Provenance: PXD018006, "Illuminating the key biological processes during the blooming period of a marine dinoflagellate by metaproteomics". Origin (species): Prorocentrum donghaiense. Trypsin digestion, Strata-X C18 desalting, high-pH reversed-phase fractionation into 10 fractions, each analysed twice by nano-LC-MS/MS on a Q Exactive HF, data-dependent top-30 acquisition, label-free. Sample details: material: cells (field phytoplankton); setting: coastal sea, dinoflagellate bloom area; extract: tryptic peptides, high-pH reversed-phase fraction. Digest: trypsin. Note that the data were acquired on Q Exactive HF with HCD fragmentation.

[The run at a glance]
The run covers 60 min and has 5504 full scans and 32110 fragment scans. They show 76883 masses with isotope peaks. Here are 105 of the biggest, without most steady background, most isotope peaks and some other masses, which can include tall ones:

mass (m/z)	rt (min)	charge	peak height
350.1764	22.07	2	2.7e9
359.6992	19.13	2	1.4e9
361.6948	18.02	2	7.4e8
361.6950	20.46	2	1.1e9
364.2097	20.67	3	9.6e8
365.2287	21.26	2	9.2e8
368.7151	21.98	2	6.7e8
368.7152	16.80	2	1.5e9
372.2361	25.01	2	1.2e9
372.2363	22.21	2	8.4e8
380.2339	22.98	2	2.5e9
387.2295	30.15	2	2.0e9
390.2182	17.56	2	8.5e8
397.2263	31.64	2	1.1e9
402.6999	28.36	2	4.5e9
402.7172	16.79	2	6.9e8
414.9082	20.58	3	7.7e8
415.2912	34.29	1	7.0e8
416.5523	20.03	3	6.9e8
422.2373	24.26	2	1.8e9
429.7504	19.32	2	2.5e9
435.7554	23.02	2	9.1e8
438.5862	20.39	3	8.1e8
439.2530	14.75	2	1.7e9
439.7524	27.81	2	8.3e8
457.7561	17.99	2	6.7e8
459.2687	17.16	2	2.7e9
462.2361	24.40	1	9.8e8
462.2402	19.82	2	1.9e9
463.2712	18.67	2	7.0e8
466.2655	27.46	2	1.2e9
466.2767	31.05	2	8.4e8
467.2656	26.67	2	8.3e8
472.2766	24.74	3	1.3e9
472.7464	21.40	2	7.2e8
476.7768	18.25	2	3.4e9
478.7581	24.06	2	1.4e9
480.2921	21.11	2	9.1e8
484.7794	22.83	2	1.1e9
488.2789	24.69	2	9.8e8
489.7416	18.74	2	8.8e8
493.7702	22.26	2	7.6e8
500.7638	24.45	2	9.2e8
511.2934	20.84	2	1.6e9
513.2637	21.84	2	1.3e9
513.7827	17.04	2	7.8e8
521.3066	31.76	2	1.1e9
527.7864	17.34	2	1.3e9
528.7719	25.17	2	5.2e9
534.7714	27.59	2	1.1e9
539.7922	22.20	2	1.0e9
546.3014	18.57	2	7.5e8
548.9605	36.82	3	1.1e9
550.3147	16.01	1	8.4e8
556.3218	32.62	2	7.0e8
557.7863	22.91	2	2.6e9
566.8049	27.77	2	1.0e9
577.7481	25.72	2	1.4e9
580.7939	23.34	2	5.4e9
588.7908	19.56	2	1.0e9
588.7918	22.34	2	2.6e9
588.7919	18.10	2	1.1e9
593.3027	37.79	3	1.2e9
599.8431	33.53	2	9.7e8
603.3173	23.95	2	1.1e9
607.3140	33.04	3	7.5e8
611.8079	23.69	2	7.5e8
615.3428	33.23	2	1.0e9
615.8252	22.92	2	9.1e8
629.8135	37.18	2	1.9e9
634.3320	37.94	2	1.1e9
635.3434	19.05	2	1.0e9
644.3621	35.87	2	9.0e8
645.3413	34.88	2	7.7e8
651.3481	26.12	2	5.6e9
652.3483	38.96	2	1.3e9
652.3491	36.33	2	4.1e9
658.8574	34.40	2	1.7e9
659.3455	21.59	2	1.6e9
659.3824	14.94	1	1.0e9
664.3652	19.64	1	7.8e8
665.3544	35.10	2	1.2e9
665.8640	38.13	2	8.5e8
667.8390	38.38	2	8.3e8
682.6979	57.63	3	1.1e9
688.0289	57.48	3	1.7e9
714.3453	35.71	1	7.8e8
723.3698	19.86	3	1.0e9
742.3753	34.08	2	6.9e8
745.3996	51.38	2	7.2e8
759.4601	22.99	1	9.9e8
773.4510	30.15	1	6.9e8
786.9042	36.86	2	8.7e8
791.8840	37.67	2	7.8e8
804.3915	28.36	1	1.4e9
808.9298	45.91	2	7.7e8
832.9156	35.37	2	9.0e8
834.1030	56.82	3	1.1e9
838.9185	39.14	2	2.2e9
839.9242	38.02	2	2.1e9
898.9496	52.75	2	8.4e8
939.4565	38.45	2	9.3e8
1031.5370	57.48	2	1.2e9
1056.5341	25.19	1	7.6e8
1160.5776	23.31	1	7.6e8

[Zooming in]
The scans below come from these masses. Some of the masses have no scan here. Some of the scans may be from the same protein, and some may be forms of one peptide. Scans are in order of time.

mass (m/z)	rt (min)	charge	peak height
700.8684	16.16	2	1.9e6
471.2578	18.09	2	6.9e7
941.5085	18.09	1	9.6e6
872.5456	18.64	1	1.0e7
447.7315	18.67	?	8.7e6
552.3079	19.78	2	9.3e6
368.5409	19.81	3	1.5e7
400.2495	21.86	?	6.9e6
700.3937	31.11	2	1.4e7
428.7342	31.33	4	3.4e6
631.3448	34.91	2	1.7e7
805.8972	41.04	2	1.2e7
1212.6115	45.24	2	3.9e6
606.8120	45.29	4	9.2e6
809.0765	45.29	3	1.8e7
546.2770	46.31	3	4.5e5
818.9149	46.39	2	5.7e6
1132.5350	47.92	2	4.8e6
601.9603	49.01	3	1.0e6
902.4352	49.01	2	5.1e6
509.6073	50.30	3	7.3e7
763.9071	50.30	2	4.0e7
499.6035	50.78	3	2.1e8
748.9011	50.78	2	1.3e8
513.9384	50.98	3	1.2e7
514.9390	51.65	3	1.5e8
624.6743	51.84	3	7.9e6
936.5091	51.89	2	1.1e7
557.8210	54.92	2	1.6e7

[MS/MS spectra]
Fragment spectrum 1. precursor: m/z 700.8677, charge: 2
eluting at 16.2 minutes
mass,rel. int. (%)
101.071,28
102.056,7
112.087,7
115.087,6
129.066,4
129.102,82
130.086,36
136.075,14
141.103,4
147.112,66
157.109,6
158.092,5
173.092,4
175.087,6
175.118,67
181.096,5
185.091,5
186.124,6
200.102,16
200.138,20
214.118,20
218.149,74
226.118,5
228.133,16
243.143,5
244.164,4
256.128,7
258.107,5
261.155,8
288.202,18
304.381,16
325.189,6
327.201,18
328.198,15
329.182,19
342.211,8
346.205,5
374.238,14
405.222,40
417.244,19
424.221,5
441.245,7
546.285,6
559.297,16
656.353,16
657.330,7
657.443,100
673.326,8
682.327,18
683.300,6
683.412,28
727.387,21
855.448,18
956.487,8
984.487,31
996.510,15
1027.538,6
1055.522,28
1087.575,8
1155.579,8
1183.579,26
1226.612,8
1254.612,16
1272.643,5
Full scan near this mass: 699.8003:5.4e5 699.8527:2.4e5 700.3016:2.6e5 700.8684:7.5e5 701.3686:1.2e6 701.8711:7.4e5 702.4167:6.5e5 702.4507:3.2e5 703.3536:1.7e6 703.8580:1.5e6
Peak annotations:
| m/z | ion |
|---|---|
| 147.112 | y1 +K |
| 218.149 | y2 +A |
| 346.205 | y3 +Q |
| 417.244 | y4 +A |
| 546.285 | y5 +E |
| 996.510 | y10 |
| 405.222 | b3 +R[Methyl]FS |
| 559.297 | b5 +PG |
| 656.353 | b6 +P |
| 727.387 | b7 +A |
| 855.448 | b8 +Q |
| 984.487 | b9 +E |
| 1055.522 | b10 +A |
| 1183.579 | b11 +Q |
| 1254.612 | b12 +A |
| 129.102 | y1-18 |
| 130.086 | y1-17 |
| 200.138 | y2-18 |
| 328.198 | y3-18 |
| 329.182 | y3-17 |
| 956.487 | a9 |
| 1155.579 | a11 |
| 185.091 | int. SP |
| 200.102 | int. AQ |
| 226.118 | int. GPA |
| 258.107 | int. QE |
| 101.071 | imm Q |
| 102.056 | imm E |
Potential peptides:
1) R[Methyl]FSPGPAQEAQAK 70%
Source protein: Mitofilin (PCOR1329_LOCUS79127, A0ABN9XRE1, Prorocentrum cordatum), if the peptide is right

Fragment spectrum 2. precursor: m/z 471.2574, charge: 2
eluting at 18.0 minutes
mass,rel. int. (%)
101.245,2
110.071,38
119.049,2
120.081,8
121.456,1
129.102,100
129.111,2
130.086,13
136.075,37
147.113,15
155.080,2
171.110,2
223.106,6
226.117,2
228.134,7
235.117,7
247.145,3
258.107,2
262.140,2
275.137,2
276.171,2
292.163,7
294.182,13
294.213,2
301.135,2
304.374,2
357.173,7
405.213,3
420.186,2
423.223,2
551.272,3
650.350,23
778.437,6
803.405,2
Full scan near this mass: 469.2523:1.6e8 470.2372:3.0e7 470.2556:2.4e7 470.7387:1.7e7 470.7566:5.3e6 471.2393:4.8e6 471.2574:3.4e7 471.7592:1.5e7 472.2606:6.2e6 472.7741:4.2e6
Peak annotations:
| m/z | ion |
|---|---|
| 147.113 | y1 +K |
| 294.182 | y2 +F |
| 423.223 | y3 +E |
| 551.272 | y4 +Q |
| 650.350 | y5 +V |
| 778.437 | y6 +K |
| 292.163 | b2 +YK |
| 129.102 | y1-18 |
| 130.086 | y1-17 |
| 276.171 | y2-18 |
| 405.213 | y3-18 |
| 275.137 | b2-17 |
| 228.134 | int. VQ |
| 258.107 | int. QE |
| 357.173 | int. VQE |
| 120.081 | imm F |
| 136.075 | imm Y |
Potential peptides:
1) YKVQEFK 99%
Source protein: Uncharacterized protein (PCOR1329_LOCUS40559, A0ABN9TN49, Prorocentrum cordatum)

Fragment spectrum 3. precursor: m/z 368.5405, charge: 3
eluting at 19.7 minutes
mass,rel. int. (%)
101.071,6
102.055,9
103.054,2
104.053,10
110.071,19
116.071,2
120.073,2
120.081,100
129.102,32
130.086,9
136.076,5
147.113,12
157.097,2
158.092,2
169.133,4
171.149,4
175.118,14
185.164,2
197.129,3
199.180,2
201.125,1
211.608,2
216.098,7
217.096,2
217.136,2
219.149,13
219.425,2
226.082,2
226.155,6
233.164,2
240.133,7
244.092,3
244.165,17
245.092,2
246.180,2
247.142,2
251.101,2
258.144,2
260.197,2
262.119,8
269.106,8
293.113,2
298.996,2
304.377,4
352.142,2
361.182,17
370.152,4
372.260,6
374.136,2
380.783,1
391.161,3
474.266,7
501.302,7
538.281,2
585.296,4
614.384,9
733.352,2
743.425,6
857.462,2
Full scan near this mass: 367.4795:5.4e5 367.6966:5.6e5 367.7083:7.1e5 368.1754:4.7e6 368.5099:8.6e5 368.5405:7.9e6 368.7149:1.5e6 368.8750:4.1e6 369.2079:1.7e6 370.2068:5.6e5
Peak annotations:
| m/z | ion |
|---|---|
| 147.113 | y1 +K |
| 244.165 | y2 +P |
| 372.260 | y3 +K |
| 501.302 | y4 +E |
| 614.384 | y5 +L |
| 743.425 | y6 +E |
| 857.462 | y7 +N |
| 247.142 | b2 +VF |
| 361.182 | b3 +N |
| 129.102 | y1-18 |
| 130.086 | y1-17 |
| 226.155 | y2-18 |
| 585.296 | b5-18 |
| 219.149 | a2 |
| 216.098 | int. NE-28 |
| 226.082 | int. NE-18 |
| 240.133 | int. EK-18 |
| 244.092 | int. NE |
| 258.144 | int. EK |
| 262.119 | int. FN |
| 391.161 | int. FNE |
| 102.055 | imm E |
| 120.081 | imm F |
Potential peptides:
1) VFNELEKPK 99%
Source protein: DNA/RNA-binding protein Alba-like domain-containing protein (PCOR1329_LOCUS60838, A0ABN9VVC2, Prorocentrum cordatum)

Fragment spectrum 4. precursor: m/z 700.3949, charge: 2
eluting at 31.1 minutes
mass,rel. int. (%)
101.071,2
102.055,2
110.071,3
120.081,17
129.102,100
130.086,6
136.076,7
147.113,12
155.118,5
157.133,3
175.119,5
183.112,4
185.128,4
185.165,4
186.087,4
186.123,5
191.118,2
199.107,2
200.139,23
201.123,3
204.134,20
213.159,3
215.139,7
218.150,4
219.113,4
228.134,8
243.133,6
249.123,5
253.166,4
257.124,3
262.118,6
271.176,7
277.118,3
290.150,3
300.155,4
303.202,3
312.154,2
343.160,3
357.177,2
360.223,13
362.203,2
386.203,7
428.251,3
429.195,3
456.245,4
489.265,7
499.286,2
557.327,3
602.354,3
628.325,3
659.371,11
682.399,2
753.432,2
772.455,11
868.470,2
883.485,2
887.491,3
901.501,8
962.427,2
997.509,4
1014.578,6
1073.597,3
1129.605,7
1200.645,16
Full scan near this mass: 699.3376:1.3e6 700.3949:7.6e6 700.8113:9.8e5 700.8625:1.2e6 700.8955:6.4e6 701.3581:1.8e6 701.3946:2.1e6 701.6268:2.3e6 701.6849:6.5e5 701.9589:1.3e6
Peak annotations:
| m/z | ion |
|---|---|
| 147.113 | y1 +K |
| 204.134 | y2 +G |
| 303.202 | y3 +V |
| 360.223 | y4 +G |
| 489.265 | y5 +E |
| 602.354 | y6 +L |
| 659.371 | y7 +G |
| 772.455 | y8 +L |
| 901.501 | y9 +E |
| 1014.578 | y10 +L |
| 1129.605 | y11 +D |
| 1200.645 | y12 +A |
| 200.139 | b2 +AK |
| 271.176 | b3 +A |
| 386.203 | b4 +D |
| 499.286 | b5 +L |
| 628.325 | b6 +E |
| 129.102 | y1-18 |
| 130.086 | y1-17 |
| 186.123 | y2-18 |
| 883.485 | y9-18 |
| 183.112 | b2-17 |
| 253.166 | b3-18 |
| 362.203 | b7-18^2 |
| 300.155 | int. ADL |
| 343.160 | int. EGVG |
| 357.177 | int. GLEG |
| 428.251 | int. KADL |
| 429.195 | int. ADLE |
| 102.055 | imm E |
Potential peptides:
1) AKADLELGLEGVGK 99%
Source protein: Uncharacterized protein (PCOR1329_LOCUS40559, A0ABN9TN49, Prorocentrum cordatum)

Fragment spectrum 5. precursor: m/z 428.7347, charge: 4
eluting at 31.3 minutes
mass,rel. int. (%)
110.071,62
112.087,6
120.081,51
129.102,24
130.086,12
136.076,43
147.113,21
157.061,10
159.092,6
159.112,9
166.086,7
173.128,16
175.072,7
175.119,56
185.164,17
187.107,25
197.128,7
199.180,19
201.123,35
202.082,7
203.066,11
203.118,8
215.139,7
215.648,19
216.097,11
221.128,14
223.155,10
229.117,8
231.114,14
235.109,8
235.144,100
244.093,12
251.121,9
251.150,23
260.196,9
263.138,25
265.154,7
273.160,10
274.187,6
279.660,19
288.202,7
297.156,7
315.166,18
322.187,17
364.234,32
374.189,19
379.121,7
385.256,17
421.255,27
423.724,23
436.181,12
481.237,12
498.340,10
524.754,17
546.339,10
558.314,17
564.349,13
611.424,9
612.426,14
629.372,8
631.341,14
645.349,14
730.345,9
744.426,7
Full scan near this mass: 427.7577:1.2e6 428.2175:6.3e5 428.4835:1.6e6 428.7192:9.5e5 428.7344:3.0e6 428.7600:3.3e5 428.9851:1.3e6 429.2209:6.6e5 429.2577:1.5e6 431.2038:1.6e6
Peak annotations:
| m/z | ion |
|---|---|
| 175.119 | y1 +R |
| 215.648 | y3^2 +VR |
| 273.160 | y4^2 +D |
| 374.189 | y6^2 +SD |
| 423.724 | y7^2 +V |
| 481.237 | y8^2 +D |
| 524.754 | y9^2 +S |
| 364.234 | b3 +LLH |
| 564.349 | b5 +IS |
| 730.345 | y6-17 |
| 546.339 | b5-18 |
| 199.180 | a2 |
| 110.071 | imm H |
| 112.087 | imm R-17 |
Potential peptides:
1) LLHISVSDVSDDVRR at M+1 99%
Source protein: 26S proteasome non-ATPase regulatory subunit 1 homolog (PCOR1329_LOCUS5850, A0ABN9PTM5, Prorocentrum cordatum)

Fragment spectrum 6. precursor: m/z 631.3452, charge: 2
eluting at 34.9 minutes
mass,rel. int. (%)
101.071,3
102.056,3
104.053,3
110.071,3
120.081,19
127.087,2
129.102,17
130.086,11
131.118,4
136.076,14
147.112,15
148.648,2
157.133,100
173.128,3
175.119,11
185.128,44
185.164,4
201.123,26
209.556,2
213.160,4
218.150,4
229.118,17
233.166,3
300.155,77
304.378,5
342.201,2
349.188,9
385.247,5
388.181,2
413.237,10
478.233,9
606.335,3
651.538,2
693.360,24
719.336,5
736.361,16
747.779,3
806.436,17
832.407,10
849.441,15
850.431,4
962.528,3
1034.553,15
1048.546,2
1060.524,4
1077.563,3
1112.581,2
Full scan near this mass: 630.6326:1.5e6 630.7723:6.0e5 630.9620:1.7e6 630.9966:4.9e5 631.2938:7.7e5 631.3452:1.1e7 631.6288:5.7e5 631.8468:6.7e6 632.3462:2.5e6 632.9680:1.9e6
Peak annotations:
| m/z | ion |
|---|---|
| 147.112 | y1 +K |
| 218.150 | y2 +A |
| 349.188 | y3 +M |
| 478.233 | y4 +E |
| 736.361 | y6 +SK[Carbamyl] |
| 849.441 | y7 +I |
| 962.528 | y8 +L |
| 1077.563 | y9 +D |
| 185.128 | b2 +AI |
| 300.155 | b3 +D |
| 413.237 | b4 +L |
| 129.102 | y1-18 |
| 130.086 | y1-17 |
| 201.123 | y2-17 |
| 719.336 | y6-17 |
| 832.407 | y7-17 |
| 1060.524 | y9-17 |
| 157.133 | a2 |
| 385.247 | a4 |
| 229.118 | int. ID |
| 342.201 | int. IDL |
| 388.181 | int. SK[Carbamyl]E |
| 102.056 | imm E |
| 104.053 | imm M |
Potential peptides:
1) AIDLISK[Carbamyl]EMAK 85%
Source protein: Uncharacterized protein (PCOR1329_LOCUS40559, A0ABN9TN49, Prorocentrum cordatum)

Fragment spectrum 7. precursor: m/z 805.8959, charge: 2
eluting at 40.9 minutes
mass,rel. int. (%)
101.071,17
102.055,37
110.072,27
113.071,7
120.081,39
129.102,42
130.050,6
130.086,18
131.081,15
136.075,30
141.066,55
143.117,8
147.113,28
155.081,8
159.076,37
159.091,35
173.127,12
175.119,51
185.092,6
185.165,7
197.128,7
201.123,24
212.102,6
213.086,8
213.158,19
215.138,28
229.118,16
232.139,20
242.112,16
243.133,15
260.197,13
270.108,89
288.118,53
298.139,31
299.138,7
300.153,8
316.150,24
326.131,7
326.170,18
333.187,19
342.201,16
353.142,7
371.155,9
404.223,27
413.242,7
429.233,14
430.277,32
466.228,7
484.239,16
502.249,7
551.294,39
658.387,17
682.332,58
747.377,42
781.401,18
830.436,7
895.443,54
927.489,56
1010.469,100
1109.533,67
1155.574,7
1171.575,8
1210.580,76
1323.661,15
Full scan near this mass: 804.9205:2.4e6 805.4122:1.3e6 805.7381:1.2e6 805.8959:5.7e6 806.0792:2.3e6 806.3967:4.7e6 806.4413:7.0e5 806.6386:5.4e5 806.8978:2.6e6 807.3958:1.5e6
Peak annotations:
| m/z | ion |
|---|---|
| 175.119 | y1 +R |
| 232.139 | y2 +G |
| 333.187 | y3 +T |
| 404.223 | y4 +A |
| 551.294 | y5 +F |
| 682.332 | y6 +M |
| 781.401 | y7 +V |
| 895.443 | y8 +N |
| 1010.469 | y9 +D |
| 1109.533 | y10 +V |
| 1210.580 | y11 +T |
| 1323.661 | y12 +L |
| 159.076 | b2 +GT |
| 288.118 | b3 +E |
| 502.249 | b5 +LT |
| 141.066 | b2-18 |
| 270.108 | b3-18 |
| 484.239 | b5-18 |
| 131.081 | a2 |
| 173.127 | int. TV-28 |
| 197.128 | int. LT-18 |
| 201.123 | int. TV |
| 215.138 | int. LT |
| 243.133 | int. EL |
| 298.139 | int. TVD-18 |
| 316.150 | int. TVD |
| 429.233 | int. LTVD |
| 102.055 | imm E |
| 120.081 | imm F |
Potential peptides:
1) GTELTVDNVMFATGR 99%
Source protein: Glutathione-disulfide reductase (PCOR1329_LOCUS68537, A0ABN9WLP2, Prorocentrum cordatum)

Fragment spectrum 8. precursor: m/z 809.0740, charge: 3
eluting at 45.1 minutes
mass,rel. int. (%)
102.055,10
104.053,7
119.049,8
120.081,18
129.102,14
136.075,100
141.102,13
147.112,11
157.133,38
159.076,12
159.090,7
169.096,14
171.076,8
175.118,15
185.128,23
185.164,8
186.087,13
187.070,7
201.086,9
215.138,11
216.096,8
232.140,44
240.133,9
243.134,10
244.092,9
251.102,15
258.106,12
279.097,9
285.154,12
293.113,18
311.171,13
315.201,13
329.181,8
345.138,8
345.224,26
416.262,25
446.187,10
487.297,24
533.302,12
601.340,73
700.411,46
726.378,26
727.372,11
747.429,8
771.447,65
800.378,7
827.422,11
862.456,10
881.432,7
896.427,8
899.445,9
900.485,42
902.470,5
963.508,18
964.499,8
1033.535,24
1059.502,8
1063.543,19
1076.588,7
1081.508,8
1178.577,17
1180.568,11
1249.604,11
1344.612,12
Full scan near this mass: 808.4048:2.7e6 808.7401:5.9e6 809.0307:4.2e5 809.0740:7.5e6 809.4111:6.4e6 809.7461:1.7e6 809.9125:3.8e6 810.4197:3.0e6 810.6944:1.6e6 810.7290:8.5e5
Peak annotations:
| m/z | ion |
|---|---|
| 175.118 | y1 +R |
| 533.302 | y5 |
| 747.429 | y7 +TL |
| 862.456 | y8 +D |
| 963.508 | y9 +T |
| 1076.588 | y10 +L |
| 129.102 | b2^2 +KK |
| 329.181 | b6^2 |
| 102.055 | imm E |
| 120.081 | imm F |
Potential peptides:
1) KKEAAEFSAGEAELTDTLSALSR at M+1 90%
Source protein: Uncharacterized protein (PCOR1329_LOCUS40559, A0ABN9TN49, Prorocentrum cordatum)

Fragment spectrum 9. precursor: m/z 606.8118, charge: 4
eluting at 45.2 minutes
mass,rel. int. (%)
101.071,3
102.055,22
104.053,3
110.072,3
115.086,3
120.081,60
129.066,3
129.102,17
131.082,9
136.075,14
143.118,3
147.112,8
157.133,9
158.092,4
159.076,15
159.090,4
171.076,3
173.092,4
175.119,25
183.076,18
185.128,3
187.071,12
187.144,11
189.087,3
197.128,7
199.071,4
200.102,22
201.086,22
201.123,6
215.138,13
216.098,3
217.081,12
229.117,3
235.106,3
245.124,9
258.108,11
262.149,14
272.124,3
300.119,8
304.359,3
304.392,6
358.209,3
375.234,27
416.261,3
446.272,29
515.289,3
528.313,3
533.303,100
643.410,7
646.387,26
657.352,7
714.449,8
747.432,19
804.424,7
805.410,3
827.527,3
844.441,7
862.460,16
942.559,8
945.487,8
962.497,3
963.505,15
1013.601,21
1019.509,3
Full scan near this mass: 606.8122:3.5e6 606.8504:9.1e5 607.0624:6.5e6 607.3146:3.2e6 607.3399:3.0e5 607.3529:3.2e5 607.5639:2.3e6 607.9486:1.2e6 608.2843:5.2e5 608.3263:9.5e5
Peak annotations:
| m/z | ion |
|---|---|
| 175.119 | y1 +R |
| 262.149 | y2 +S |
| 375.234 | y3 +L |
| 446.272 | y4 +A |
| 533.303 | y5 +S |
| 646.387 | y6 +L |
| 747.432 | y7 +T |
| 862.460 | y8 +D |
| 963.505 | y9 +T |
| 129.102 | b2^2 +KK |
| 528.313 | b5 +EAA |
| 657.352 | b6 +E |
| 804.424 | b7 +F |
| 962.497 | b9 +SA |
| 1019.509 | b10 +G |
| 158.092 | y1-17 |
| 245.124 | y2-17 |
| 358.209 | y3-17 |
| 515.289 | y5-18 |
| 844.441 | y8-18 |
| 945.487 | y9-18 |
| 101.071 | int. AG-28 |
| 129.066 | int. AG |
| 131.082 | int. SA-28 |
| 157.133 | int. AL-28 |
| 159.076 | int. SA |
| 173.092 | int. EA-28 |
| 183.076 | int. EA-18 |
| 185.128 | int. AL |
| 187.071 | int. GE |
| 187.144 | int. LT-28 |
| 189.087 | int. TD-28 |
| 197.128 | int. LT-18 |
| 199.071 | int. TD-18 |
| 201.086 | int. EA |
| 201.123 | int. LS |
| 215.138 | int. LT |
| 216.098 | int. SAG |
| 217.081 | int. TD |
| 235.106 | int. FS |
| 258.108 | int. AGE |
| 272.124 | int. EAA |
| 102.055 | imm E |
| 120.081 | imm F |
Potential peptides:
1) KKEAAEFSAGEAELTDTLSALSR 99%
Source protein: Uncharacterized protein (PCOR1329_LOCUS40559, A0ABN9TN49, Prorocentrum cordatum)

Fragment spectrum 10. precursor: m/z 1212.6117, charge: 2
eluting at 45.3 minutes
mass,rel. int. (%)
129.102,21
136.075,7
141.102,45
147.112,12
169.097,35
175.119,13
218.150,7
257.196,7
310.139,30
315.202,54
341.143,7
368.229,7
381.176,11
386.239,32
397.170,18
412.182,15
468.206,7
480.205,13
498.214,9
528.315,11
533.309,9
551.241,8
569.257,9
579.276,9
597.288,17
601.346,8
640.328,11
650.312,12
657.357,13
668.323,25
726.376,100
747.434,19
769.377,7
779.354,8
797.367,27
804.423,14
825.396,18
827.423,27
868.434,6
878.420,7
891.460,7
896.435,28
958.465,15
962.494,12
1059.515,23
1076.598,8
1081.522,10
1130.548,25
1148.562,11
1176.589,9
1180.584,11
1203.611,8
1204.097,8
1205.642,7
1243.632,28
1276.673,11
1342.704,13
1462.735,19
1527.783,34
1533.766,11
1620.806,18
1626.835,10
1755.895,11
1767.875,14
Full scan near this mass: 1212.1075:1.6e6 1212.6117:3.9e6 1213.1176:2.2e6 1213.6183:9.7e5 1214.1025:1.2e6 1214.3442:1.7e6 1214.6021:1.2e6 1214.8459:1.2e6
Same neutral mass as scan 9, in a different charge state and at about the same time. Recurring here: scan 9's b5, b6, b7, b9, y1, y5 and y7.
Peak annotations:
| m/z | ion |
|---|---|
| 175.119 | y1 +R |
| 533.309 | y5 |
| 747.434 | y7 +TL |
| 1076.598 | y10 +LTD |
| 1205.642 | y11 +E |
| 1276.673 | y12 +A |
| 1462.735 | y14 +GE |
| 1533.766 | y15 +A |
| 1620.806 | y16 +S |
| 1767.875 | y17 +F |
| 257.196 | b2 +KK |
| 386.239 | b3 +E |
| 528.315 | b5 +AA |
| 657.357 | b6 +E |
| 804.423 | b7 +F |
| 891.460 | b8 +S |
| 962.494 | b9 +A |
| 1148.562 | b11 +GE |
| 368.229 | b3-18 |
| 640.328 | b6-17 |
| 1130.548 | b11-18 |
| 1203.611 | parent-18^2 |
| 1204.097 | parent-17^2 |
Potential peptides:
1) KKEAAEFSAGEAELTDTLSALSR 99%
Source protein: Uncharacterized protein (PCOR1329_LOCUS40559, A0ABN9TN49, Prorocentrum cordatum)

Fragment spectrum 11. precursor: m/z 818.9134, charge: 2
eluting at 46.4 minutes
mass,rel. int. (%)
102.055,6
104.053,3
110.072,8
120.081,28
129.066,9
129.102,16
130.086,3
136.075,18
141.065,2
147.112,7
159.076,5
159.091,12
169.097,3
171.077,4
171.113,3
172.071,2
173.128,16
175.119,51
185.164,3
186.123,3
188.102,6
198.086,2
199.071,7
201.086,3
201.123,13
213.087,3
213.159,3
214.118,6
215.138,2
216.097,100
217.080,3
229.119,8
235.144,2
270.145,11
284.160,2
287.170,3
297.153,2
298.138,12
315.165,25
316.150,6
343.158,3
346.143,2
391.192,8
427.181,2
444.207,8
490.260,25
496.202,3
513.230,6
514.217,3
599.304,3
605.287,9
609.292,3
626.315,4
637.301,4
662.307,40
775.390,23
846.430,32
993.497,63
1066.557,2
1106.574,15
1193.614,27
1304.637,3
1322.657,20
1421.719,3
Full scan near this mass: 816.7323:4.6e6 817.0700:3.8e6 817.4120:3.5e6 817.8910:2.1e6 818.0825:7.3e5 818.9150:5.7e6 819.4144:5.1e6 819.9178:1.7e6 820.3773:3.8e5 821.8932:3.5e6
Peak annotations:
| m/z | ion |
|---|---|
| 175.119 | y1 +R |
| 391.192 | y3 +TD |
| 490.260 | y4 +V |
| 605.287 | y5 +D |
| 662.307 | y6 +G |
| 775.390 | y7 +I |
| 846.430 | y8 +A |
| 993.497 | y9 +F |
| 1106.574 | y10 +I |
| 1193.614 | y11 +S |
| 1322.657 | y12 +E |
| 1421.719 | y13 +V |
| 216.097 | b2 +TN |
| 315.165 | b3 +V |
| 444.207 | b4 +E |
| 1304.637 | y12-18 |
| 198.086 | b2-18 |
| 199.071 | b2-17 |
| 297.153 | b3-18 |
| 298.138 | b3-17 |
| 427.181 | b4-17 |
| 513.230 | b5-18 |
| 514.217 | b5-17 |
| 626.315 | b6-18 |
| 188.102 | a2 |
| 287.170 | a3 |
| 171.113 | int. IG |
| 173.128 | int. SI-28 |
| 186.123 | int. NV-28 |
| 201.123 | int. SI |
| 214.118 | int. NV |
| 217.080 | int. ES |
| 229.119 | int. VE |
| 316.150 | int. VES |
| 343.158 | int. NVE |
| 102.055 | imm E |
| 120.081 | imm F |
Potential peptides:
1) TNVESIFAIGDVTDR 99%
Source protein: Glutathione-disulfide reductase (PCOR1329_LOCUS68537, A0ABN9WLP2, Prorocentrum cordatum)

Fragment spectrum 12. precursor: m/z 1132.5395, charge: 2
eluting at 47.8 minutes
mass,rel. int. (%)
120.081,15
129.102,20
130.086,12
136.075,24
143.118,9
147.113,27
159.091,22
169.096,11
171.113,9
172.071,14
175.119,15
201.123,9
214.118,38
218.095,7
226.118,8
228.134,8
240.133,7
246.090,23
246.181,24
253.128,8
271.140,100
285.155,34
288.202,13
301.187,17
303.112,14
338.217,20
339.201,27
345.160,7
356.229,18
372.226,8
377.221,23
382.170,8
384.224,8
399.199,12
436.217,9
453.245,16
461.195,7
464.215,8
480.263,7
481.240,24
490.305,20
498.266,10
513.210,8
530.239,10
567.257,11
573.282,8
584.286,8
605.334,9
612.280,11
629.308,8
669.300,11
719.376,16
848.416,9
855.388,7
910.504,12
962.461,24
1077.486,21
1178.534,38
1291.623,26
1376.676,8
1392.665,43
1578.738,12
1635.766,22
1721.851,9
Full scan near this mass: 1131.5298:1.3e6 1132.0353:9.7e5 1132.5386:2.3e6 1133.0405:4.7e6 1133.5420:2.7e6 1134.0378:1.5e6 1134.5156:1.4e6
Peak annotations:
| m/z | ion |
|---|---|
| 147.113 | y1 +K |
| 246.181 | y2 +V |
| 377.221 | y3 +M |
| 490.305 | y4 +L |
| 605.334 | y5 +D |
| 719.376 | y6 +N |
| 848.416 | y7 +E |
| 962.461 | y8 +N |
| 1077.486 | y9 +D |
| 1178.534 | y10 +T |
| 1291.623 | y11 +L |
| 1392.665 | y12 +T |
| 1578.738 | y13 +W |
| 1635.766 | y14 +G |
| 214.118 | b2 +VN |
| 271.140 | b3 +G |
| 384.224 | b4 +I |
| 498.266 | b5 +N |
| 629.308 | b6 +M |
| 129.102 | y1-18 |
| 130.086 | y1-17 |
| 253.128 | b3-18 |
| 481.240 | b5-17 |
| 612.280 | b6-17 |
| 669.300 | b7-17 |
| 855.388 | b8-17 |
| 356.229 | a4 |
| 143.118 | int. GI-28 |
| 171.113 | int. GI |
| 172.071 | int. NG |
| 218.095 | int. NM-28 |
| 228.134 | int. IN |
| 246.090 | int. NM |
| 285.155 | int. NGI |
| 303.112 | int. NMG |
| 399.199 | int. NGIN |
| 159.091 | imm W |
Potential peptides:
1) VNGINMGWTLTDNENDLMVK 99%
Source protein: Ketoreductase domain-containing protein (PCOR1329_LOCUS58396, A0ABN9VJS7, Prorocentrum cordatum)

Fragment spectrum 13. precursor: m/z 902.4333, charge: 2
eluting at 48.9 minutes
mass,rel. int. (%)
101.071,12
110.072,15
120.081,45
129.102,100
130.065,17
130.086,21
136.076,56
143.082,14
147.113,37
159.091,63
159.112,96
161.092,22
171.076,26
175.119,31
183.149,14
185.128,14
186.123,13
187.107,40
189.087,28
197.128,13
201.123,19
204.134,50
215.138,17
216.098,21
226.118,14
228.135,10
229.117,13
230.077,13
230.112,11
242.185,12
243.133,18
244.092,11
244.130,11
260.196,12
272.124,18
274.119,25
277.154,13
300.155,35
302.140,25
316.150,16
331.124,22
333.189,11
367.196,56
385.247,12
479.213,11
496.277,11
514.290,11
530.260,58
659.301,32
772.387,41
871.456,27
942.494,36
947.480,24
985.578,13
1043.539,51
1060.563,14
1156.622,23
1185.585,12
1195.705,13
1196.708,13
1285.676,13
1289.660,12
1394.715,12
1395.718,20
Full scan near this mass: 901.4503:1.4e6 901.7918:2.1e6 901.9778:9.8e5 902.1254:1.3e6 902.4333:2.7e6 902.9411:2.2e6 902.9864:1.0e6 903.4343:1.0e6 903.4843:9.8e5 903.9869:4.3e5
Peak annotations:
| m/z | ion |
|---|---|
| 147.113 | y1 +K |
| 204.134 | y2 +G |
| 367.196 | y3 +Y |
| 530.260 | y4 +Y |
| 659.301 | y5 +E |
| 772.387 | y6 +L |
| 871.456 | y7 +V |
| 942.494 | y8 +A |
| 1043.539 | y9 +T |
| 1156.622 | y10 +L |
| 1285.676 | y11 +E |
| 189.087 | b2 +TS |
| 129.102 | y1-18 |
| 130.086 | y1-17 |
| 186.123 | y2-18 |
| 187.107 | y2-17 |
| 171.076 | b2-18 |
| 272.124 | b3-18 |
| 161.092 | a2 |
| 331.124 | int. TND |
| 136.076 | imm Y |
Potential peptides:
1) TSTNDELTAVLEYYGK 99%
Source protein: a variant or close relative of Uncharacterized protein (PCOR1329_LOCUS40559, A0ABN9TN49, Prorocentrum cordatum)

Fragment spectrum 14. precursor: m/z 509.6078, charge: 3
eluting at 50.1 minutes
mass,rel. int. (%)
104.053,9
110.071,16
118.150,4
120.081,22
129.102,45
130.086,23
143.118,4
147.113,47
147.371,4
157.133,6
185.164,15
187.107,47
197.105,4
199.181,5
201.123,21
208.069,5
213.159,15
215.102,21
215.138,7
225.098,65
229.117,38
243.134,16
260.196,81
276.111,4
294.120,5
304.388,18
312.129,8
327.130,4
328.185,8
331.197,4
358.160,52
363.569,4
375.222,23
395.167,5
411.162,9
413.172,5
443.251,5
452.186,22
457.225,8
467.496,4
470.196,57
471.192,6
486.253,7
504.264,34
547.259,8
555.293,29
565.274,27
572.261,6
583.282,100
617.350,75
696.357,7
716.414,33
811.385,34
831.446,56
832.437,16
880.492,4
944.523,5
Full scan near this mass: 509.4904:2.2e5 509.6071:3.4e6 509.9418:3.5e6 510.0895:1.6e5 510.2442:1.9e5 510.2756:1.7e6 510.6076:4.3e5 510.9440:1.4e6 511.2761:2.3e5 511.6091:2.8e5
Peak annotations:
| m/z | ion |
|---|---|
| 147.113 | y1 +K |
| 260.196 | y2 +L |
| 375.222 | y3 +D |
| 504.264 | y4 +E |
| 617.350 | y5 +L |
| 716.414 | y6 +V |
| 831.446 | y7 +D |
| 944.523 | y8 +L |
| 225.098 | b2 +SH |
| 312.129 | b3 +S |
| 413.172 | b4 +T |
| 470.196 | b5 +G |
| 583.282 | b6 +I |
| 696.357 | b7 +L |
| 811.385 | b8 +D |
| 129.102 | y1-18 |
| 130.086 | y1-17 |
| 486.253 | y4-18 |
| 294.120 | b3-18 |
| 395.167 | b4-18 |
| 452.186 | b5-18 |
| 565.274 | b6-18 |
| 197.105 | a2 |
| 185.164 | int. VL-28 |
| 187.107 | int. DV-28 |
| 201.123 | int. LD-28 |
| 213.159 | int. VL |
| 215.102 | int. DV |
| 215.138 | int. LE-28 |
| 229.117 | int. LD |
| 243.134 | int. LE |
| 328.185 | int. LDV |
| 358.160 | int. LED |
| 457.225 | int. DVLE |
| 110.071 | imm H |
Potential peptides:
1) SHSTGILDVLEDLK 99%
Source protein: a variant or close relative of Uncharacterized protein (PCOR1329_LOCUS40559, A0ABN9TN49, Prorocentrum cordatum)

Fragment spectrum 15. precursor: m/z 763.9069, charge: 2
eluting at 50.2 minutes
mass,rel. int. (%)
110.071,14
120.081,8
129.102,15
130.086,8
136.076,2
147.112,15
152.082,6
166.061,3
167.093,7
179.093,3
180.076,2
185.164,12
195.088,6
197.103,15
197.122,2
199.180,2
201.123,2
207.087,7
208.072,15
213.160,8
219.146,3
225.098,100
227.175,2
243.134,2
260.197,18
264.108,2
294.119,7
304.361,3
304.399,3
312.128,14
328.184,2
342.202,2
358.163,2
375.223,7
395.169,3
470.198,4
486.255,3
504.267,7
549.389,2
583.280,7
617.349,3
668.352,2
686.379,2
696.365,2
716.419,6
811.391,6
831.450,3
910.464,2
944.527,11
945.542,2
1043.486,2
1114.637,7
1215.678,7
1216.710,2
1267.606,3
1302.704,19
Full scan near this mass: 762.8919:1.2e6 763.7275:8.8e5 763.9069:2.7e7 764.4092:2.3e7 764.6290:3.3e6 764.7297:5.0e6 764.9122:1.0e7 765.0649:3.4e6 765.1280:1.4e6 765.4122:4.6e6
The same neutral mass as scan 14, in a different charge state and at about the same time. Shared peaks include scan 14's y1, y2, y3, y4, y5, y6, y7 and y8.
Peak annotations:
| m/z | ion |
|---|---|
| 147.112 | y1 +K |
| 260.197 | y2 +L |
| 375.223 | y3 +D |
| 504.267 | y4 +E |
| 617.349 | y5 +L |
| 716.419 | y6 +V |
| 831.450 | y7 +D |
| 944.527 | y8 +L |
| 1114.637 | y10 +GI |
| 1215.678 | y11 +T |
| 1302.704 | y12 +S |
| 225.098 | b2 +SH |
| 312.128 | b3 +S |
| 470.198 | b5 +TG |
| 583.280 | b6 +I |
| 696.365 | b7 +L |
| 811.391 | b8 +D |
| 910.464 | b9 +V |
| 1267.606 | b12 +LED |
| 129.102 | y1-18 |
| 130.086 | y1-17 |
| 486.255 | y4-18 |
| 207.087 | b2-18 |
| 294.119 | b3-18 |
| 395.169 | b4-18 |
| 197.103 | a2 |
| 185.164 | int. VL-28 |
| 199.180 | int. IL-28 |
| 213.160 | int. VL |
| 227.175 | int. IL |
| 243.134 | int. LE |
| 328.184 | int. LDV |
| 342.202 | int. ILD |
| 358.163 | int. LED |
| 110.071 | imm H |
Potential peptides:
1) SHSTGILDVLEDLK 99%
Source protein: a variant or close relative of Uncharacterized protein (PCOR1329_LOCUS40559, A0ABN9TN49, Prorocentrum cordatum)

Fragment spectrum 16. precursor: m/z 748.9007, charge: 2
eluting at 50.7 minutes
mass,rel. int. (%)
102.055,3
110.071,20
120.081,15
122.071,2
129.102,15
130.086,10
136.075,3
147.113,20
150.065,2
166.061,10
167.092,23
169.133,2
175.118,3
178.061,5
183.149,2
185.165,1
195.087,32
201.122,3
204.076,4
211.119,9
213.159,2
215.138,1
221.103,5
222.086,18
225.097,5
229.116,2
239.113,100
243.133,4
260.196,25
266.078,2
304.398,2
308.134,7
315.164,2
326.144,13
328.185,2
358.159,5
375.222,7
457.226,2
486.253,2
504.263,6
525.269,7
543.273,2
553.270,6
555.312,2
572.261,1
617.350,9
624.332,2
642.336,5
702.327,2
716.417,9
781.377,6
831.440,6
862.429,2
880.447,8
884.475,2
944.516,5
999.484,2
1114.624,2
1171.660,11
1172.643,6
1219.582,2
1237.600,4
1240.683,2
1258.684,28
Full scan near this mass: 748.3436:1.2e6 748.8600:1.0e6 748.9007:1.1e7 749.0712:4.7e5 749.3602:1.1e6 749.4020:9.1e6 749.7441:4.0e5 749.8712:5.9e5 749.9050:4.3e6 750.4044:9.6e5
Peak annotations:
| m/z | ion |
|---|---|
| 147.113 | y1 +K |
| 260.196 | y2 +L |
| 375.222 | y3 +D |
| 504.263 | y4 +E |
| 617.350 | y5 +L |
| 716.417 | y6 +V |
| 831.440 | y7 +D |
| 944.516 | y8 +L |
| 1114.624 | y10 +GI |
| 1171.660 | y11 +G |
| 1258.684 | y12 +S |
| 239.113 | b2 +TH |
| 326.144 | b3 +S |
| 553.270 | b6 +GGI |
| 781.377 | b8 +LD |
| 880.447 | b9 +V |
| 1237.600 | b12 +LED |
| 129.102 | y1-18 |
| 130.086 | y1-17 |
| 486.253 | y4-18 |
| 1240.683 | y12-18 |
| 221.103 | b2-18 |
| 308.134 | b3-18 |
| 862.429 | b9-18 |
| 1219.582 | b12-18 |
| 211.119 | a2 |
| 185.165 | int. VL-28 |
| 201.122 | int. LD-28 |
| 213.159 | int. VL |
| 215.138 | int. LE-28 |
| 225.097 | int. HS |
| 229.116 | int. LD |
| 243.133 | int. LE |
| 315.164 | int. SGGI |
| 328.185 | int. LDV |
| 358.159 | int. LED |
| 457.226 | int. DVLE |
| 102.055 | imm E |
| 110.071 | imm H |
Potential peptides:
1) THSGGILDVLEDLK 99%
Source protein: a variant or close relative of Uncharacterized protein (PCOR1329_LOCUS40559, A0ABN9TN49, Prorocentrum cordatum)

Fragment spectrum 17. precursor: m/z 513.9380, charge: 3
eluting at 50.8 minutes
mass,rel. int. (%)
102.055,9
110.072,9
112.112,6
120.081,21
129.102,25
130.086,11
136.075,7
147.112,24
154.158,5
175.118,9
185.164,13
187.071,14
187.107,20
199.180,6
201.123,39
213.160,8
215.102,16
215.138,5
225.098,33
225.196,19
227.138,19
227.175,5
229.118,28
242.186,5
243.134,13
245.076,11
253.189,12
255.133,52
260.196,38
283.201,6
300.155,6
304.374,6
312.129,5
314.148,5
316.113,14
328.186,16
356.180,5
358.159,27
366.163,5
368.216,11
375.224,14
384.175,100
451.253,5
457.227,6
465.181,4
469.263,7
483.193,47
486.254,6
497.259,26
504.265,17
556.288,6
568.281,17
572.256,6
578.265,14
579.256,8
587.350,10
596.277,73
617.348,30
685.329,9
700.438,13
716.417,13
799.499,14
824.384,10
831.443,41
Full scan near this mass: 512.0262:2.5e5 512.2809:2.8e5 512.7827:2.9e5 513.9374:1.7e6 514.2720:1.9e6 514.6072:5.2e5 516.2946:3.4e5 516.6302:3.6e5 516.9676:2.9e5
Against scan 16, the neutral mass is about 43.01 Da heavier. The peaks in common include scan 16's y1, y2, y3, y4, y5, y6 and y7. Moved by the same mass: scan 16's b6 to 596.277, b8 to 824.384.
Peak annotations:
| m/z | ion |
|---|---|
| 147.112 | y1 +K |
| 260.196 | y2 +L |
| 375.224 | y3 +D |
| 504.265 | y4 +E |
| 617.348 | y5 +L |
| 716.417 | y6 +V |
| 831.443 | y7 +D |
| 483.193 | b5 |
| 596.277 | b6 +I |
| 824.384 | b8 +LD |
| 129.102 | y1-18 |
| 130.086 | y1-17 |
| 242.186 | y2-18 |
| 486.254 | y4-18 |
| 465.181 | b5-18 |
| 578.265 | b6-18 |
| 568.281 | a6 |
| 328.186 | int. LDV |
| 358.159 | int. LED |
| 457.227 | int. DVLE |
| 102.055 | imm E |
| 110.072 | imm H |
Potential peptides:
1) [Carbamyl]-THSGGILDVLEDLK 90%
Source protein: a variant or close relative of Uncharacterized protein (PCOR1329_LOCUS40559, A0ABN9TN49, Prorocentrum cordatum)

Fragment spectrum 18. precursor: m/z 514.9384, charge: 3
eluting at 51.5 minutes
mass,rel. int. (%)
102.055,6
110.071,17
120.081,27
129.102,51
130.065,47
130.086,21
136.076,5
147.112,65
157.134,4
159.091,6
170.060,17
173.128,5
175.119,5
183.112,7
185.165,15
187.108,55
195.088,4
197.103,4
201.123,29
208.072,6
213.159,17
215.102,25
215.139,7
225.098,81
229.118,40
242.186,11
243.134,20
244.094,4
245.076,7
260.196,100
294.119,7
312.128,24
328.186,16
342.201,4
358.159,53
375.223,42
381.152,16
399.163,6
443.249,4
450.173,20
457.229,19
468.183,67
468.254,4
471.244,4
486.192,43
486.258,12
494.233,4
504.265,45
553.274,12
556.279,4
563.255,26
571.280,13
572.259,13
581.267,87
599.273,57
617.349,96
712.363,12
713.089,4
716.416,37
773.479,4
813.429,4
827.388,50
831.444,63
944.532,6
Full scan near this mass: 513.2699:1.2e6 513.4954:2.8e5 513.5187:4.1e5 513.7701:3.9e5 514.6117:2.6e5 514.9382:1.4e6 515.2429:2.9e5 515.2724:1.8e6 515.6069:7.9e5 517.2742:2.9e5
Peak annotations: nothing assigned
Potential peptides: unknown

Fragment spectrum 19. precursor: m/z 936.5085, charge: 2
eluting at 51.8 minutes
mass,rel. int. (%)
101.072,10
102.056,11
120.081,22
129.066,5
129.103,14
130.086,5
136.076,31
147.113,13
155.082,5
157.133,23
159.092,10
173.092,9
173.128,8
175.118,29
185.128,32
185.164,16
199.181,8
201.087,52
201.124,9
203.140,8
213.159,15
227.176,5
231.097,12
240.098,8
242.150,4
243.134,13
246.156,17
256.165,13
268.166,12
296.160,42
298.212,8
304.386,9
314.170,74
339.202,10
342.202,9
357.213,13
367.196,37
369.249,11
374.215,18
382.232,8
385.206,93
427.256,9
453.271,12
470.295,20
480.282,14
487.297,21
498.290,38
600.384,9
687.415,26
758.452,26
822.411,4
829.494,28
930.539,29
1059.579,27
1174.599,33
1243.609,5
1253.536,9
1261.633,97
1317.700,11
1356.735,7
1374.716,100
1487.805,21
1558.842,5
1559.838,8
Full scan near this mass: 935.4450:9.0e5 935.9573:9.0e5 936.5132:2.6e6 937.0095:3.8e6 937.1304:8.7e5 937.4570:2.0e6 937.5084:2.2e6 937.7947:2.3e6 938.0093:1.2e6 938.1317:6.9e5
Peak annotations:
| m/z | ion |
|---|---|
| 175.118 | y1 +R |
| 246.156 | y2 +A |
| 374.215 | y3 +Q |
| 487.297 | y4 +L |
| 600.384 | y5 +L |
| 687.415 | y6 +S |
| 758.452 | y7 +A |
| 829.494 | y8 +A |
| 930.539 | y9 +T |
| 1059.579 | y10 +E |
| 1174.599 | y11 +D |
| 1261.633 | y12 +S |
| 1374.716 | y13 +L |
| 1487.805 | y14 +I |
| 1558.842 | y15 +A |
| 201.087 | b2 +EA |
| 314.170 | b3 +L |
| 385.206 | b4 +A |
| 498.290 | b5 +I |
| 1243.609 | y12-18 |
| 296.160 | b3-18 |
| 367.196 | b4-18 |
| 480.282 | b5-18 |
| 102.056 | a1 |
| 173.092 | a2 |
| 357.213 | a4 |
| 470.295 | a5 |
| 157.133 | int. AL-28 |
| 173.128 | int. LS-28 |
| 185.128 | int. AL |
| 199.181 | int. IL-28 |
| 201.124 | int. LS |
| 227.176 | int. IL |
| 231.097 | int. ET |
| 242.150 | int. LQ |
| 256.165 | int. ALA |
| 298.212 | int. LAI |
| 369.249 | int. ALAI |
| 101.072 | imm Q |
| 1559.838 | y15+i |
Potential peptides:
1) EALAILSDETAASLLQAR 99%
Source protein: Uncharacterized protein (PCOR1329_LOCUS40559, A0ABN9TN49, Prorocentrum cordatum)

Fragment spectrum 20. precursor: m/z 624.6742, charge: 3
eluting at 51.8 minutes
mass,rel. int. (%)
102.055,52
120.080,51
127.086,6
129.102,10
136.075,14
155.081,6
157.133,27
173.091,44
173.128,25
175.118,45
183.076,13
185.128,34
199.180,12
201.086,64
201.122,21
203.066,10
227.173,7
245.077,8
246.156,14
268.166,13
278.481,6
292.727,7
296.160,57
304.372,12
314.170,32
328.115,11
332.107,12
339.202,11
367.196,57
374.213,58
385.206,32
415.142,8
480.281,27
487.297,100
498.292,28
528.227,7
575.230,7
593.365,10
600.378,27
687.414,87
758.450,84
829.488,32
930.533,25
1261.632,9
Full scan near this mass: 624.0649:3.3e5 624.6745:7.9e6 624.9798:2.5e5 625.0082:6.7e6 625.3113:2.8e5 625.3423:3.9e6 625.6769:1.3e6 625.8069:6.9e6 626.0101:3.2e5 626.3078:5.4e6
Same neutral mass as scan 19, in a different charge state and at about the same time. The peaks in common include that scan's y3, y4, y5, y6, y7, y8, y9 and y12.
Peak annotations:
| m/z | ion |
|---|---|
| 175.118 | y1 +R |
| 246.156 | y2 +A |
| 374.213 | y3 +Q |
| 487.297 | y4 +L |
| 600.378 | y5 +L |
| 687.414 | y6 +S |
| 758.450 | y7 +A |
| 829.488 | y8 +A |
| 930.533 | y9 +T |
| 1261.632 | y12 +SDE |
| 201.086 | b2 +EA |
| 314.170 | b3 +L |
| 385.206 | b4 +A |
| 498.292 | b5 +I |
| 183.076 | b2-18 |
| 296.160 | b3-18 |
| 367.196 | b4-18 |
| 480.281 | b5-18 |
| 593.365 | b6-18 |
| 102.055 | a1 |
| 173.091 | a2 |
| 157.133 | int. AL-28 |
| 173.128 | int. LS-28 |
| 185.128 | int. AL |
| 199.180 | int. IL-28 |
| 201.122 | int. LS |
| 203.066 | int. SD |
| 227.173 | int. IL |
| 245.077 | int. DE |
| 332.107 | int. SDE |
Potential peptides:
1) EALAILSDETAASLLQAR 99%
Source protein: Uncharacterized protein (PCOR1329_LOCUS40559, A0ABN9TN49, Prorocentrum cordatum)

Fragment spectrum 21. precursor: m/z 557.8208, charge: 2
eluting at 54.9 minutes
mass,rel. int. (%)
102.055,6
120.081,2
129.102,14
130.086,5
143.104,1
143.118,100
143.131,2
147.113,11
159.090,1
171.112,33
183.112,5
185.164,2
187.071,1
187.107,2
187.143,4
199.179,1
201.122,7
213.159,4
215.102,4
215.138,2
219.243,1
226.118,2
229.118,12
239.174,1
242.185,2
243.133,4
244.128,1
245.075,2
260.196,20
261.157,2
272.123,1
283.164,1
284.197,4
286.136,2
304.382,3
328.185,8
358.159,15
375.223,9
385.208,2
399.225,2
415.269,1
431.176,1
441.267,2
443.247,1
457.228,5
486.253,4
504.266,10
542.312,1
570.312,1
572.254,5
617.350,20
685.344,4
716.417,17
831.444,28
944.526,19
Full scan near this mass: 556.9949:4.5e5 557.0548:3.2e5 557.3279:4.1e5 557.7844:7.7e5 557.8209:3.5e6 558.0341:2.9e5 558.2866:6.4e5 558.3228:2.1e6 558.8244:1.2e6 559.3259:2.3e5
Against scan 16, the neutral mass is about 382.16 Da lighter. Shared peaks include scan 16's y1, y2, y3, y4, y5, y6, y7 and y8. Shifted by that mass: scan 16's b6 to 171.112 (b2 here), b8 to 399.225 (b4 here).
Peak annotations:
| m/z | ion |
|---|---|
| 147.113 | y1 +K |
| 260.196 | y2 +L |
| 375.223 | y3 +D |
| 504.266 | y4 +E |
| 617.350 | y5 +L |
| 716.417 | y6 +V |
| 831.444 | y7 +D |
| 944.526 | y8 +L |
| 171.112 | b2 +GI |
| 284.197 | b3 +L |
| 399.225 | b4 +D |
| 129.102 | y1-18 |
| 130.086 | y1-17 |
| 242.185 | y2-18 |
| 486.253 | y4-18 |
| 143.118 | a2 |
| 185.164 | int. VL-28 |
| 187.107 | int. DV-28 |
| 201.122 | int. LD-28 |
| 213.159 | int. VL |
| 215.102 | int. DV |
| 215.138 | int. LE-28 |
| 229.118 | int. LD |
| 243.133 | int. LE |
| 245.075 | int. ED |
| 328.185 | int. LDV |
| 358.159 | int. LED |
| 441.267 | int. ILDV |
| 457.228 | int. DVLE |
| 102.055 | imm E |
Potential peptides:
1) GILDVLEDLK 99%
Source protein: Uncharacterized protein (PCOR1329_LOCUS40559, A0ABN9TN49, Prorocentrum cordatum)

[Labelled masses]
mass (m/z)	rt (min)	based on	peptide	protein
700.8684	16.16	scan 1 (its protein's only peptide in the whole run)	R[Methyl]FSPGPAQEAQAK (uncertain)	Mitofilin (A0ABN9XRE1), if the peptide is right (rests on one peptide)
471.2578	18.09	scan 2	YKVQEFK	Uncharacterized protein (A0ABN9TN49)
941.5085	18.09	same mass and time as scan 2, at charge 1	YKVQEFK	Uncharacterized protein (A0ABN9TN49)
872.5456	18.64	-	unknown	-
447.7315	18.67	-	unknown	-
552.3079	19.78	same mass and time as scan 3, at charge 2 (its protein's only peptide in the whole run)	VFNELEKPK	DNA/RNA-binding protein Alba-like domain-containing protein (A0ABN9VVC2) (rests on one peptide)
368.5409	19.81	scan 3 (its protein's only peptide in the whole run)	VFNELEKPK	DNA/RNA-binding protein Alba-like domain-containing protein (A0ABN9VVC2) (rests on one peptide)
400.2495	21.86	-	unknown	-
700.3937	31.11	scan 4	AKADLELGLEGVGK	Uncharacterized protein (A0ABN9TN49)
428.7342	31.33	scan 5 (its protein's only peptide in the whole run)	LLHISVSDVSDDVRR at M+1	26S proteasome non-ATPase regulatory subunit 1 homolog (A0ABN9PTM5) (rests on one peptide)
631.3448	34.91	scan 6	AIDLISK[Carbamyl]EMAK	Uncharacterized protein (A0ABN9TN49)
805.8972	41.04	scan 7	GTELTVDNVMFATGR	Glutathione-disulfide reductase (A0ABN9WLP2)
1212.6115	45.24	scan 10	KKEAAEFSAGEAELTDTLSALSR	Uncharacterized protein (A0ABN9TN49)
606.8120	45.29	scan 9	KKEAAEFSAGEAELTDTLSALSR	Uncharacterized protein (A0ABN9TN49)
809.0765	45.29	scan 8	KKEAAEFSAGEAELTDTLSALSR at M+1	Uncharacterized protein (A0ABN9TN49)
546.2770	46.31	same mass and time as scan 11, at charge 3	TNVESIFAIGDVTDR	Glutathione-disulfide reductase (A0ABN9WLP2)
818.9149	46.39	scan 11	TNVESIFAIGDVTDR	Glutathione-disulfide reductase (A0ABN9WLP2)
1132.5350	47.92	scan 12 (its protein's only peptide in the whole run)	VNGINMGWTLTDNENDLMVK	Ketoreductase domain-containing protein (A0ABN9VJS7) (rests on one peptide)
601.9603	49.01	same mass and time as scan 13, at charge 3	TSTNDELTAVLEYYGK	a variant or close relative of Uncharacterized protein (A0ABN9TN49)
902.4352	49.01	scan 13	TSTNDELTAVLEYYGK	a variant or close relative of Uncharacterized protein (A0ABN9TN49)
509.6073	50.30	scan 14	SHSTGILDVLEDLK	a variant or close relative of Uncharacterized protein (A0ABN9TN49)
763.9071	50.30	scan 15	SHSTGILDVLEDLK	a variant or close relative of Uncharacterized protein (A0ABN9TN49)
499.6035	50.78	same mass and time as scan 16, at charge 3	THSGGILDVLEDLK	a variant or close relative of Uncharacterized protein (A0ABN9TN49)
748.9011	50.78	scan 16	THSGGILDVLEDLK	a variant or close relative of Uncharacterized protein (A0ABN9TN49)
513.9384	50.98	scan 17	[Carbamyl]-THSGGILDVLEDLK	a variant or close relative of Uncharacterized protein (A0ABN9TN49)
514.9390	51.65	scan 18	unknown	-
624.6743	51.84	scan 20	EALAILSDETAASLLQAR	Uncharacterized protein (A0ABN9TN49)
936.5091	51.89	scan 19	EALAILSDETAASLLQAR	Uncharacterized protein (A0ABN9TN49)
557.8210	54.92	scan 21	GILDVLEDLK	Uncharacterized protein (A0ABN9TN49)

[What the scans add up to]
- Scans 2, 4, 6, 8, 9, 10, 13, 14, 15, 16, 17, 19, 20 and 21: 9 peptides of Uncharacterized protein (PCOR1329_LOCUS40559, A0ABN9TN49, Prorocentrum cordatum) or of its close relatives.
- Scans 7 and 11: 2 peptides of Glutathione-disulfide reductase (PCOR1329_LOCUS68537, A0ABN9WLP2, Prorocentrum cordatum). These scans cover residues 352-366 and 397-411 of its 580 residues.